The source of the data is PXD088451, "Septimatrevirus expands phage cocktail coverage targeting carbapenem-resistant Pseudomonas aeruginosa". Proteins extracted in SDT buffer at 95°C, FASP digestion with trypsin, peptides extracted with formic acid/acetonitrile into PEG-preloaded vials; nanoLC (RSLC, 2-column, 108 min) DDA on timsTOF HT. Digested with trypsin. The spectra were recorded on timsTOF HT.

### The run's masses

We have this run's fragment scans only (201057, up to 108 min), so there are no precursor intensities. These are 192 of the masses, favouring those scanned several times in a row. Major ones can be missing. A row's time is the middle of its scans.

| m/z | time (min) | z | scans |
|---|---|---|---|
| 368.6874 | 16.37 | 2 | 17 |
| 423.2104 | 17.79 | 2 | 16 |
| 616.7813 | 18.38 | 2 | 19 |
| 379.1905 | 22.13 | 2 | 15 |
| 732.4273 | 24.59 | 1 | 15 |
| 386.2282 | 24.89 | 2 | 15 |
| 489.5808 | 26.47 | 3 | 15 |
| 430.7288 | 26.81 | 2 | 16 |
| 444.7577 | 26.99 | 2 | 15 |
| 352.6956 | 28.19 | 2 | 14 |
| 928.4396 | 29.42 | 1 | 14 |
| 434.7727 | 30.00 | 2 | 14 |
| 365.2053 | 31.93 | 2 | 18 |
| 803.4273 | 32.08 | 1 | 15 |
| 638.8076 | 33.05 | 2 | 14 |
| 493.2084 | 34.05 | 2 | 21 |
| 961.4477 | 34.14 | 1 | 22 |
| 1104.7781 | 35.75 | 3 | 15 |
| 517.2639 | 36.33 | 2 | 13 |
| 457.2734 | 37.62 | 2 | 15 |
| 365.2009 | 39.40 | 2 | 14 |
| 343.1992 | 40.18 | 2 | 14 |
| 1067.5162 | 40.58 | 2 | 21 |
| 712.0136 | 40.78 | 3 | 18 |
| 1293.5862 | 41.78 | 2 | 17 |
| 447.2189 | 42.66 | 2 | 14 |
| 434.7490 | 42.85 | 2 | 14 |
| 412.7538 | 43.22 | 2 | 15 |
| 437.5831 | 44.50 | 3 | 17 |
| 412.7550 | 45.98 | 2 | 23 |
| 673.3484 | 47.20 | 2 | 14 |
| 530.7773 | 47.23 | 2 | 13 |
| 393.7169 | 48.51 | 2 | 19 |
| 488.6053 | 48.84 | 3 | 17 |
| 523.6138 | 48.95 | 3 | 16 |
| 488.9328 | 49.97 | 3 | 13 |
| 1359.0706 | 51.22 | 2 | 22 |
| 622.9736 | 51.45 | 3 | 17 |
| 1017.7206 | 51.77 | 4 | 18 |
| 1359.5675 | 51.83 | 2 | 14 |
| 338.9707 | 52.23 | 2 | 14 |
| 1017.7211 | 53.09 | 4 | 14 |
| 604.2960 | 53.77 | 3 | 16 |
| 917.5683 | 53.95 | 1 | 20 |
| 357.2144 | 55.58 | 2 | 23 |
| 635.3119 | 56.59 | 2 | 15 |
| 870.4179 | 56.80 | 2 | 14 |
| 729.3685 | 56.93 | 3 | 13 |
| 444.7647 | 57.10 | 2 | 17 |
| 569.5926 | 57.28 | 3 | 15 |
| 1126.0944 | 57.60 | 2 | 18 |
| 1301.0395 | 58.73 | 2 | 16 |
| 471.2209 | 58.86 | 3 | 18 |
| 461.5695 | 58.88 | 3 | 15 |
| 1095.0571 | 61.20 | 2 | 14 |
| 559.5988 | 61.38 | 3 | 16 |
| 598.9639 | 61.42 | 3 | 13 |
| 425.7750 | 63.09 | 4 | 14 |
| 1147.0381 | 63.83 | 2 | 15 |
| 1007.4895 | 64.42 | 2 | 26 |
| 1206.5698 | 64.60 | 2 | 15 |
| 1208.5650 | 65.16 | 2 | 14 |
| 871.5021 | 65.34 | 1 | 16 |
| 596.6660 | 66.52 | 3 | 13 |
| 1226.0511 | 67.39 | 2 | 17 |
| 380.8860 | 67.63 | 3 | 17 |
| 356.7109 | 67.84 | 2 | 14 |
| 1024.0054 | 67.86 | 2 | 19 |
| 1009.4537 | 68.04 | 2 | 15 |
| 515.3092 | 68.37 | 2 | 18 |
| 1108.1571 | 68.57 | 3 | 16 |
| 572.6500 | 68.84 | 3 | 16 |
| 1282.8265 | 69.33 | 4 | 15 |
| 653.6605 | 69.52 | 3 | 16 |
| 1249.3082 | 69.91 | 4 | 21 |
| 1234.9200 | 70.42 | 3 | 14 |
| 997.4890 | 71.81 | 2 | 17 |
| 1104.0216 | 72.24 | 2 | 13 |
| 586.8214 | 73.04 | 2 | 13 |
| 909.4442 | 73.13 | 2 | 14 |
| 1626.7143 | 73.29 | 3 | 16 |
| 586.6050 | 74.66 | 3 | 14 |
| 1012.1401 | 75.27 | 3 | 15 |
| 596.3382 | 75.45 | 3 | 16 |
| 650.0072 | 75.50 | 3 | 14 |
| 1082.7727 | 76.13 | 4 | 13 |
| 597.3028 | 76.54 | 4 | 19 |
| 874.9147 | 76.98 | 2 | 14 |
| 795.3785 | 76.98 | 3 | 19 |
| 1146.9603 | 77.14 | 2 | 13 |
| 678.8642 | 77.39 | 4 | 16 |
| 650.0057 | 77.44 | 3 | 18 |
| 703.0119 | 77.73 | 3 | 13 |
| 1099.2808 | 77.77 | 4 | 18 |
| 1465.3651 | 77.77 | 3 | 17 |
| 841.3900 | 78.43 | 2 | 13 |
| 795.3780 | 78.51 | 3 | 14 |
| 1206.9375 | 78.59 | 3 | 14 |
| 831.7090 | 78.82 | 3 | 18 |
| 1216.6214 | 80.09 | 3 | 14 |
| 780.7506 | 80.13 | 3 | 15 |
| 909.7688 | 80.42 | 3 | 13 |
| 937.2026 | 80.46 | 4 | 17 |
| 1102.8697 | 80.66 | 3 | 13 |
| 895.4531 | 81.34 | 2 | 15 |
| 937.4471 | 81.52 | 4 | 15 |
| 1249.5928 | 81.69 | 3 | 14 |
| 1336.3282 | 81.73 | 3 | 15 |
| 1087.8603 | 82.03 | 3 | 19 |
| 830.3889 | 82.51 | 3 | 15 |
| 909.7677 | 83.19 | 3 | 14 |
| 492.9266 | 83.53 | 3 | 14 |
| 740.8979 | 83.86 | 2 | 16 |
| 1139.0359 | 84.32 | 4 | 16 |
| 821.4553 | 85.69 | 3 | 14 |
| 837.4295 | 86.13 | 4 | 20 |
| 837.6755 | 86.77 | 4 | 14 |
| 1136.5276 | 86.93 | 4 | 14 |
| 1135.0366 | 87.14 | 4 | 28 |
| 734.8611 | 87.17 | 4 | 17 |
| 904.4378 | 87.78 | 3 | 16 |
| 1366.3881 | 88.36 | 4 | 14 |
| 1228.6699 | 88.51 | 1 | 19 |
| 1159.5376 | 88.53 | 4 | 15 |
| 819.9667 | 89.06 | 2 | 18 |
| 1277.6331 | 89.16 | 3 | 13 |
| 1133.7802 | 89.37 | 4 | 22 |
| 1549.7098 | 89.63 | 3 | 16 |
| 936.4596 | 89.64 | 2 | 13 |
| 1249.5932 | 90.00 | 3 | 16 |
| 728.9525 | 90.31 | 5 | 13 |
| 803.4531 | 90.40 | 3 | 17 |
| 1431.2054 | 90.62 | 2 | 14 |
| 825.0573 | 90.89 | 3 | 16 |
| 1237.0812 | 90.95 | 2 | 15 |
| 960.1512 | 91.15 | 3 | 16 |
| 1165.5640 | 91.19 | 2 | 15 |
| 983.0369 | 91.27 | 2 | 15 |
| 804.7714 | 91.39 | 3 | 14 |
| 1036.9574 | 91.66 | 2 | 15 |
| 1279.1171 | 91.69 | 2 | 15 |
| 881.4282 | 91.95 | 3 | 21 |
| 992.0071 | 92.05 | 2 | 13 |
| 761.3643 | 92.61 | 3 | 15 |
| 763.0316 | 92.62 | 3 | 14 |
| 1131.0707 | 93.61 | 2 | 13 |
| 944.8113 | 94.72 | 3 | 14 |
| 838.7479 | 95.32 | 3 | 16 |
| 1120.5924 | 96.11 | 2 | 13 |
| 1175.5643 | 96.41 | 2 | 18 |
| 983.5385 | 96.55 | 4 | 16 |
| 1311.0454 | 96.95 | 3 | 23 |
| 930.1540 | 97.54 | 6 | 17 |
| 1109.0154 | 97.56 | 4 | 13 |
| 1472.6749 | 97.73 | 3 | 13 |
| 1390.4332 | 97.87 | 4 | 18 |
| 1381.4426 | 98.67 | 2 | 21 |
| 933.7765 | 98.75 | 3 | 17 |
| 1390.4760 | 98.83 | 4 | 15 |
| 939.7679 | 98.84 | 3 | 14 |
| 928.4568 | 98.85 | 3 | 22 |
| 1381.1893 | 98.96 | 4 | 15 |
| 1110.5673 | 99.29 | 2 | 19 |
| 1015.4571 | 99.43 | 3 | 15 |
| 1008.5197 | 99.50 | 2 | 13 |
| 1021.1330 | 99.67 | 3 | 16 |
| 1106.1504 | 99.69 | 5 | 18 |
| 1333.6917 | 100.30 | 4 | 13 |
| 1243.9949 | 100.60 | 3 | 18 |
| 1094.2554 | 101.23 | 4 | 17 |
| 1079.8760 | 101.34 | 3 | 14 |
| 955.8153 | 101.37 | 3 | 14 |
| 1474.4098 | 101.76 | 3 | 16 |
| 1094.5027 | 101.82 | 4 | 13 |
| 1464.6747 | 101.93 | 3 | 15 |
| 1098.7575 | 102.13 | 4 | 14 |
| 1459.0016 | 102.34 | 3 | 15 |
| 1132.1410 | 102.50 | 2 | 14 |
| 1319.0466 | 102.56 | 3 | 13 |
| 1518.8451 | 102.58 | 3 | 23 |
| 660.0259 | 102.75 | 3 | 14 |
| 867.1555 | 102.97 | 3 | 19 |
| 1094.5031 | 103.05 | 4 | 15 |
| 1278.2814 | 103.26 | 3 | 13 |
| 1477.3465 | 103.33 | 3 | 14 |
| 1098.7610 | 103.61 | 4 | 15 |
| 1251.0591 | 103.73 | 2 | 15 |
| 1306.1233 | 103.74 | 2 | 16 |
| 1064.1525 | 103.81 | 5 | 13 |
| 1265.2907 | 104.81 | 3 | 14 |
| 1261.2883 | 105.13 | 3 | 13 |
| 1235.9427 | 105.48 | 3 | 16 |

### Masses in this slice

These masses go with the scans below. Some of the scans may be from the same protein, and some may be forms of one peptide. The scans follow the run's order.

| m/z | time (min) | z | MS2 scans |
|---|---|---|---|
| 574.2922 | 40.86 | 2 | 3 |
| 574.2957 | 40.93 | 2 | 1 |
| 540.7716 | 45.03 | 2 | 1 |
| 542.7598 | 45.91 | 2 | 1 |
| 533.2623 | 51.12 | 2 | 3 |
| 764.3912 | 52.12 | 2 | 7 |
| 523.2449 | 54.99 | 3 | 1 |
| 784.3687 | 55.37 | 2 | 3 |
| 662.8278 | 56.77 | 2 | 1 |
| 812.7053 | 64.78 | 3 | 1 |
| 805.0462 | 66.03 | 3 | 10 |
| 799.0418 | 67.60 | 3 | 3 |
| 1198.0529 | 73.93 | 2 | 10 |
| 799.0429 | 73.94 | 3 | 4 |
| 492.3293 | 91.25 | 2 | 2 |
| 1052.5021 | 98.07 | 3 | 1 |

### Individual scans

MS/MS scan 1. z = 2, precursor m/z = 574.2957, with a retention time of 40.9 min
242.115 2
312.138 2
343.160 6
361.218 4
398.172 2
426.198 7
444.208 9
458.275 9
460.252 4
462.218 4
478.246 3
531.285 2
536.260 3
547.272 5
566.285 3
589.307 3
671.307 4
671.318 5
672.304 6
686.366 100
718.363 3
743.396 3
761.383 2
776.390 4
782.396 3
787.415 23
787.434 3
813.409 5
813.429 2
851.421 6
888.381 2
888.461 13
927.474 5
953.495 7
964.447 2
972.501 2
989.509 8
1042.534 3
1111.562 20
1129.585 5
Suggested sequence: SATTTPMPSVR 0.99
Peak identities: y3 at 361.218, y4 at 458.275, y5 at 589.307, y6 at 686.366, y7 at 787.415, y8 at 888.461, y9 at 989.509, b5 at 462.218, y10-H2O at 1042.534, b3-H2O at 242.115, b4-H2O at 343.160, b5-H2O at 444.208, b7-H2O at 672.304

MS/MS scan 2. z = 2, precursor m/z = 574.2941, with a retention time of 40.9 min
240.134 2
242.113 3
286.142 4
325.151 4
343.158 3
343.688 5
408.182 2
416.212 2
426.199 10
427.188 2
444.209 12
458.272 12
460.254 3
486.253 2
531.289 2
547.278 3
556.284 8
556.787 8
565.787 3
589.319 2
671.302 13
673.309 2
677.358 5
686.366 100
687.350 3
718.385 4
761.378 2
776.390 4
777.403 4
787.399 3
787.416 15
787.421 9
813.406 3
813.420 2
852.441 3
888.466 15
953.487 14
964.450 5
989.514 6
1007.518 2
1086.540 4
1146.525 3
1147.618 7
Same precursor as scan 1 and at about the same time. The peaks in common include that scan's y4, y5, y6, y7, y8 and y9.
Suggested sequence: SATTTPMPSVR 0.99
Peak identities: y4 at 458.272, y5 at 589.319, y6 at 686.366, y6++ at 343.688, y7 at 787.416, y8 at 888.466, y9 at 989.514, y9-H2O++ at 486.253, b3-H2O at 242.113, b4-H2O at 343.158, b5-H2O at 444.209, p-NH3++ at 565.787

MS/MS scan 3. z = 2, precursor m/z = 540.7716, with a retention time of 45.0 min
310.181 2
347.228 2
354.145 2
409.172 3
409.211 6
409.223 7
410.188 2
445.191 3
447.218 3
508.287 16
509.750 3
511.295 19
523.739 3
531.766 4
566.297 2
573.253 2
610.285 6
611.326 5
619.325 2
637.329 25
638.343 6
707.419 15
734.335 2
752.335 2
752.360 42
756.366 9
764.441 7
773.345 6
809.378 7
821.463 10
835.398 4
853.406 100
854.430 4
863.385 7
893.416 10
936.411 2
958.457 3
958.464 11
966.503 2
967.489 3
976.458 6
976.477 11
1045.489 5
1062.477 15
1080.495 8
Suggested sequence: NLTDEVYAR 0.99
Peak identities: y3 at 409.223, y4 at 508.287, y5 at 637.329, y6 at 752.360, y7 at 853.406, y8 at 966.503, b5 at 573.253, b7 at 835.398, y5-H2O at 619.325, y6-H2O at 734.335, p-H2O++ at 531.766

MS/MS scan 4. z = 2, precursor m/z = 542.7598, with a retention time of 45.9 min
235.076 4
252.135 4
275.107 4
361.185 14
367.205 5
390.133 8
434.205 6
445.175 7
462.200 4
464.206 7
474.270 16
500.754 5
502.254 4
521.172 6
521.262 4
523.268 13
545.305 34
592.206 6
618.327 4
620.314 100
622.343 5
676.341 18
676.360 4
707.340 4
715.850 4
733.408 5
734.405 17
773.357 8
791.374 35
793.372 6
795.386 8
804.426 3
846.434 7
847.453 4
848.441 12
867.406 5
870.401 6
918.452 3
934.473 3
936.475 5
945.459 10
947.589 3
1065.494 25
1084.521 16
Suggested sequence: M[+15.9949]SNLPNFSR as its M+3 isotope 0.85
Peak identities: y4 at 523.268, y5 at 620.314, y6 at 733.408, y6++ at 367.205, y7 at 847.453, y8 at 934.473, b2 at 235.076, b4 at 462.200, b4-NH3 at 445.175, y6 13C at 734.405

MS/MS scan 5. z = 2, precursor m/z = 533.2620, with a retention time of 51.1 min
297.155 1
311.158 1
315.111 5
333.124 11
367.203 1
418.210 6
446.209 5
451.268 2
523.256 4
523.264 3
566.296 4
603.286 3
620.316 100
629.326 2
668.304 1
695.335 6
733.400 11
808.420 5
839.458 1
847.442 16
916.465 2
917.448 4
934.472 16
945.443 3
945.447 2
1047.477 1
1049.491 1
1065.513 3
Suggested sequence: MSNLPNFSR 0.99
Peak identities: y4 at 523.264, y5 at 620.316, y6 at 733.400, y6++ at 367.203, y7 at 847.442, y8 at 934.472, b3 at 333.124, b4 at 446.209, y5-NH3 at 603.286, y8-H2O at 916.465, y8-NH3 at 917.448, b3-H2O at 315.111, a4 at 418.210, p at 1065.513

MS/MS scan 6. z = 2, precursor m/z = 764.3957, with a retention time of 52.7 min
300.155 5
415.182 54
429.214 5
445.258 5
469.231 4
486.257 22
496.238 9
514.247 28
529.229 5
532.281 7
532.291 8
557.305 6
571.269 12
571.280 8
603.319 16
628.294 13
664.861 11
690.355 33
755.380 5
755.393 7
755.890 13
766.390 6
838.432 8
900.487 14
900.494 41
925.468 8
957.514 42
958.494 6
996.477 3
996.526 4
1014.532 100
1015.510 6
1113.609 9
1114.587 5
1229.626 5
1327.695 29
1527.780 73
Suggested sequence: AEVDVGGPLSASGNVR 0.99
Peak identities: y4 at 445.258, y5 at 532.281, y6 at 603.319, y7 at 690.355, y9 at 900.487, y10 at 957.514, y11 at 1014.532, y12 at 1113.609, y12++ at 557.305, y14 at 1327.695, b3 at 300.155, b4 at 415.182, b5 at 514.247, b6 at 571.269, b7 at 628.294, b9 at 838.432, b10 at 925.468, y11-H2O at 996.526, b5-H2O at 496.238, a5 at 486.257, p-H2O++ at 755.380, p-NH3++ at 755.890, p at 1527.780

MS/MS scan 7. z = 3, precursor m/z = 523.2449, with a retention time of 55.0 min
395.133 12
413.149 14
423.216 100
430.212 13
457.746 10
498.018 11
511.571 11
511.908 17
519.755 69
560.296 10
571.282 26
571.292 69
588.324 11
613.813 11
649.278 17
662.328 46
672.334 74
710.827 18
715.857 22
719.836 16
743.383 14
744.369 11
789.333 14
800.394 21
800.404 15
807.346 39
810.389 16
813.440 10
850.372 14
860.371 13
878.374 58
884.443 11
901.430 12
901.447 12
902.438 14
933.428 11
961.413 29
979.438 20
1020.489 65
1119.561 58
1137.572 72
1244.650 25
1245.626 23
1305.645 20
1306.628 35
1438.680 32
Suggested sequence: EDWVHTGATFYNK 0.99
Peak identities: y4 at 571.292, y5 at 672.334, y6 at 743.383, y7 at 800.394, y8 at 901.447, y9++ at 519.755, y10 at 1137.572, y11++ at 662.328, y12 at 1438.680, y12++ at 719.836, y9-H2O at 1020.489, y10-H2O at 1119.561, y11-H2O at 1305.645, y11-NH3 at 1306.628, y12-H2O++ at 710.827, b3-H2O at 413.149, b5-H2O at 649.278, b7-H2O at 807.346, b8-H2O at 878.374, b9-H2O at 979.438, WVH internal at 423.216

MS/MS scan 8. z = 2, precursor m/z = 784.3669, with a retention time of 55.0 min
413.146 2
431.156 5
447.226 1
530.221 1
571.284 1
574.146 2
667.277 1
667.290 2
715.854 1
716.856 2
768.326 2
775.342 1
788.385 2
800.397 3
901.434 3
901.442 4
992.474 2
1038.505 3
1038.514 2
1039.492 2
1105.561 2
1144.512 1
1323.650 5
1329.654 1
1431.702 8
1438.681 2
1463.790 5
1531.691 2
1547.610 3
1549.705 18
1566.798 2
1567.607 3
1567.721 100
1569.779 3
Same neutral mass as scan 7, in a different charge state and at about the same time. The peaks in common include that scan's y4, y7, y8 and y12.
Suggested sequence: EDWVHTGATFYNK 0.99
Peak identities: y4 at 571.284, y7 at 800.397, y8 at 901.442, y9 at 1038.505, y11 at 1323.650, y12 at 1438.681, b3 at 431.156, b4 at 530.221, b5 at 667.277, b6 at 768.326, b10 at 1144.512, b3-H2O at 413.146, p-H2O++ at 775.342, p at 1567.721

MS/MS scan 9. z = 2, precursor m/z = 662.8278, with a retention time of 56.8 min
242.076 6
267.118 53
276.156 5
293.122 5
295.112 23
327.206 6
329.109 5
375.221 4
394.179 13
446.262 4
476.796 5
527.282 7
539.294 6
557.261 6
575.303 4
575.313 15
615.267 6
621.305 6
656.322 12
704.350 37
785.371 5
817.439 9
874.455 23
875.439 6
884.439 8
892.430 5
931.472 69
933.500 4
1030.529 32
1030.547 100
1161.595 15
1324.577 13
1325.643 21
Suggested sequence: YMVGGIEEAVEK 0.99
Peak identities: y2 at 276.156, y3 at 375.221, y4 at 446.262, y5 at 575.303, y6 at 704.350, y7 at 817.439, y8 at 874.455, y9 at 931.472, y10 at 1030.547, y11 at 1161.595, b2 at 295.112, b3 at 394.179, b6 at 621.305, a2 at 267.118, VGGI internal at 327.206

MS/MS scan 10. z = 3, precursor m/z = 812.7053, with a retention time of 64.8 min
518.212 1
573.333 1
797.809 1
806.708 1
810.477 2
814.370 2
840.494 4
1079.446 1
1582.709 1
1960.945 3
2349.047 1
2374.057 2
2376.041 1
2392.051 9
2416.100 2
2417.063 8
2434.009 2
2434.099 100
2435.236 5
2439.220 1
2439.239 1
Suggested sequence: C[+57.0215]PDTPANVTVDANGC[+57.0215]PAVAEVVR plus an aluminium ion in place of three protons (+23.958 Da), site not determined 0.40
Peak identities: y5 at 573.333, y8 at 840.494, p-H2O+++ at 806.708

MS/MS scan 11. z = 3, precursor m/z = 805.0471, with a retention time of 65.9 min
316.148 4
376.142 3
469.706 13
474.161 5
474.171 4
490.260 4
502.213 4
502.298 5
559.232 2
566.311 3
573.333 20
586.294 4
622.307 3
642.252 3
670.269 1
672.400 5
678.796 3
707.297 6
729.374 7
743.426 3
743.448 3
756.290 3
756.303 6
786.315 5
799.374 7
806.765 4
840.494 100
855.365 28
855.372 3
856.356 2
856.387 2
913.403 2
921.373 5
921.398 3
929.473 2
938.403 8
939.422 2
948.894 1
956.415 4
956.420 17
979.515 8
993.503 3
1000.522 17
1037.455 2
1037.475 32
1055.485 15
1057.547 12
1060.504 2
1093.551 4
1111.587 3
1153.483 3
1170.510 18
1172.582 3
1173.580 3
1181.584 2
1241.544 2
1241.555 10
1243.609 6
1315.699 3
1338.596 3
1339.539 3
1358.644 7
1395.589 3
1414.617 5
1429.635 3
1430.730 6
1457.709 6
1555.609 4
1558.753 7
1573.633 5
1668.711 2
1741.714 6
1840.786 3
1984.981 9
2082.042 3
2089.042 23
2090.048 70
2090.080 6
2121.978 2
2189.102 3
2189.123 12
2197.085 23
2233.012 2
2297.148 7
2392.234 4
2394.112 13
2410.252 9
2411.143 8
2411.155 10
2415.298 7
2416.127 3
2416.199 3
Suggested sequence: C[+57.0215]PDTPANVTVDAN[+0.9840]GC[+57.0215]PAVAEVVR 0.98
Peak identities: y4 at 502.298, y5 at 573.333, y6 at 672.400, y7 at 743.448, y8 at 840.494, y9 at 1000.522, y10 at 1057.547, y11 at 1172.582, y12 at 1243.609, y12++ at 622.307, y13 at 1358.644, y14 at 1457.709, y15 at 1558.753, b4 at 474.161, b6 at 642.252, b7 at 756.303, b8 at 855.365, b9 at 956.415, b10 at 1055.485, b11 at 1170.510, b12 at 1241.544, b15 at 1573.633, b17 at 1741.714, b18 at 1840.786, b9-H2O at 938.403, b10-H2O at 1037.475, b11-NH3 at 1153.483, b13-NH3 at 1339.539, b14-H2O at 1395.589, b15-H2O at 1555.609, p-NH3+++ at 799.374, TVD internal at 316.148, y11 13C at 1173.580

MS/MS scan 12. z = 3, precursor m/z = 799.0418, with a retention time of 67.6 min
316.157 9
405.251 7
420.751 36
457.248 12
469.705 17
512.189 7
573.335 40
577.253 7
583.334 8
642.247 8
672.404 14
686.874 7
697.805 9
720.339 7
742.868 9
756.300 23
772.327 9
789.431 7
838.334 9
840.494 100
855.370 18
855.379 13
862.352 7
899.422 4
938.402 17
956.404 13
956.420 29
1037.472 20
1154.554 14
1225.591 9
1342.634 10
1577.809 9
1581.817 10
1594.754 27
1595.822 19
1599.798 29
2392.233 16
Suggested sequence: C[+57.0215]PDTPANVTVDAN[-17.0265]GC[+57.0215]PAVAEVVR 0.40
Peak identities: y5 at 573.335, y6 at 672.404, y8 at 840.494, y8++ at 420.751, y11 at 1154.554, y12 at 1225.591, y14++ at 720.339, b6 at 642.247, b7 at 756.300, b8 at 855.370, b9 at 956.420, b8-NH3 at 838.334, b9-H2O at 938.402, b10-H2O at 1037.472

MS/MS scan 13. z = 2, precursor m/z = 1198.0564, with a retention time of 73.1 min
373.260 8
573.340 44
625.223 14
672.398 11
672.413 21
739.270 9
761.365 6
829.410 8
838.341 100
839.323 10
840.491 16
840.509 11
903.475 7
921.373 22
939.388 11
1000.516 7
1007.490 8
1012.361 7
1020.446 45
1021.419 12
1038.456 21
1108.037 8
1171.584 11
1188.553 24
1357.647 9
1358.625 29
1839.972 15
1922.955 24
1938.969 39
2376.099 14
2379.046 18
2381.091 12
Relative to scan 11, this peptide measures about 18.02 Da lighter. Recurring here: that scan's y5, y6, y8 and y9.
Suggested sequence: C[+39.9949]PDTPANVTVDANGC[+57.0215]PAVAEVVR 0.70
Peak identities: y3 at 373.260, y5 at 573.340, y6 at 672.398, y8 at 840.491, y9 at 1000.516, y11 at 1171.584, y13 at 1357.647, y19 at 1938.969, b6 at 625.223, b7 at 739.270, b8 at 838.341, b9 at 939.388, b10 at 1038.456, b9-H2O at 921.373, b10-H2O at 1020.446, b10-NH3 at 1021.419

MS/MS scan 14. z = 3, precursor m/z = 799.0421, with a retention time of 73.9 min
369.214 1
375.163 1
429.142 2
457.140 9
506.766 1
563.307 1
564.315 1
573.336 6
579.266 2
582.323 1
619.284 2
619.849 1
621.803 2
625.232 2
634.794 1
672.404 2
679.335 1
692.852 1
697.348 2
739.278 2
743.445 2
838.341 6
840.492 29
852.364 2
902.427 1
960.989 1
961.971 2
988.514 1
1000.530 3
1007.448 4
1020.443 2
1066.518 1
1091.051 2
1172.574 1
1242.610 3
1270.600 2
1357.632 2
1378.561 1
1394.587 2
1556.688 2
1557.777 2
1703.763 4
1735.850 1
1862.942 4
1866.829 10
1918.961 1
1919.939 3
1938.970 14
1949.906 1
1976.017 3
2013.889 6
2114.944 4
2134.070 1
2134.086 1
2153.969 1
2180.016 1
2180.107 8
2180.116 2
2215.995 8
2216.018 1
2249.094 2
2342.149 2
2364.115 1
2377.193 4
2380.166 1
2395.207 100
Relative to scan 11, this peptide measures about 18.02 Da lighter. Shared peaks include scan 11's y5, y6, y7, y8 and y9.
Suggested sequence: C[+39.9949]PDTPANVTVDANGC[+57.0215]PAVAEVVR 0.70
Peak identities: y5 at 573.336, y6 at 672.404, y7 at 743.445, y8 at 840.492, y9 at 1000.530, y12 at 1242.610, y13 at 1357.632, y13++ at 679.335, y15 at 1557.777, y19 at 1938.970, b4 at 457.140, b6 at 625.232, b7 at 739.278, b8 at 838.341, y19-H2O++ at 960.989, b10-H2O at 1020.443, b14-NH3 at 1378.561, a4 at 429.142, PANVTV internal at 582.323

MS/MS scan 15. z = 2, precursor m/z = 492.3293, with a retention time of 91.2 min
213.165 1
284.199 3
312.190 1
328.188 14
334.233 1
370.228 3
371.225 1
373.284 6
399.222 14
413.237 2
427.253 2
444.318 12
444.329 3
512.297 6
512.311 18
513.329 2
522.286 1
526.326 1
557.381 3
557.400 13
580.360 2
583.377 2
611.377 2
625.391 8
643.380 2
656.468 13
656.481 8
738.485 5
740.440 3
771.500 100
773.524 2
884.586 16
Suggested sequence: VLDVLALIK 0.99
Peak identities: y3 at 373.284, y4 at 444.318, y5 at 557.400, y6 at 656.468, y7 at 771.500, y8 at 884.586, b3 at 328.188, b4 at 427.253, b6 at 611.377, VLA internal at 284.199, DVLA internal at 399.222

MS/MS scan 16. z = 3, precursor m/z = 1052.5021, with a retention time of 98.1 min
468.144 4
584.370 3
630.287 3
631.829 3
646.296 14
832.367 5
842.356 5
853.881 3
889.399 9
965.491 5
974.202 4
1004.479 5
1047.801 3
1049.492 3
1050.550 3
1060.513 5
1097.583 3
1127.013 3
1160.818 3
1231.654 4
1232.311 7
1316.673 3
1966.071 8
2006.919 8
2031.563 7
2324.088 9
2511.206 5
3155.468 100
Suggested sequence: IAAMEGHWDNSSGEPTPLILFGWPDMQR 0.90
Peak identities: y5 at 646.296, y6 at 832.367, y7 at 889.399, y10++ at 631.829, b16++ at 842.356, b19 at 2006.919, b20++ at 1060.513, b22 at 2324.088, p at 3155.468

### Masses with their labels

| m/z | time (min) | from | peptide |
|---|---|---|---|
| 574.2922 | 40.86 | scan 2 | SATTTPMPSVR |
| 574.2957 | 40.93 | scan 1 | SATTTPMPSVR |
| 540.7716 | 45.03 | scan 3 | NLTDEVYAR |
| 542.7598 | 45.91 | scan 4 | M[+15.9949]SNLPNFSR as its M+3 isotope |
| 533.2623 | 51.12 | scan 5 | MSNLPNFSR |
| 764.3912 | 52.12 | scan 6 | AEVDVGGPLSASGNVR |
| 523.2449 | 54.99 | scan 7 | EDWVHTGATFYNK |
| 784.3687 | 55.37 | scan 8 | EDWVHTGATFYNK |
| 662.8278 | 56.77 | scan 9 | YMVGGIEEAVEK |
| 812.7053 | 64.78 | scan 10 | C[+57.0215]PDTPANVTVDANGC[+57.0215]PAVAEVVR, carrying an aluminium ion in place of three protons (+23.958 Da) at an undetermined site (only a guess) |
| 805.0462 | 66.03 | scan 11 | C[+57.0215]PDTPANVTVDAN[+0.9840]GC[+57.0215]PAVAEVVR |
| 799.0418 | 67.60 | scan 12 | C[+57.0215]PDTPANVTVDAN[-17.0265]GC[+57.0215]PAVAEVVR (only a guess) |
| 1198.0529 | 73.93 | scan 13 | C[+39.9949]PDTPANVTVDANGC[+57.0215]PAVAEVVR (uncertain) |
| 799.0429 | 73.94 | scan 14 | C[+39.9949]PDTPANVTVDANGC[+57.0215]PAVAEVVR (uncertain) |
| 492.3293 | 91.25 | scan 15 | VLDVLALIK |
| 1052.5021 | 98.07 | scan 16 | IAAMEGHWDNSSGEPTPLILFGWPDMQR |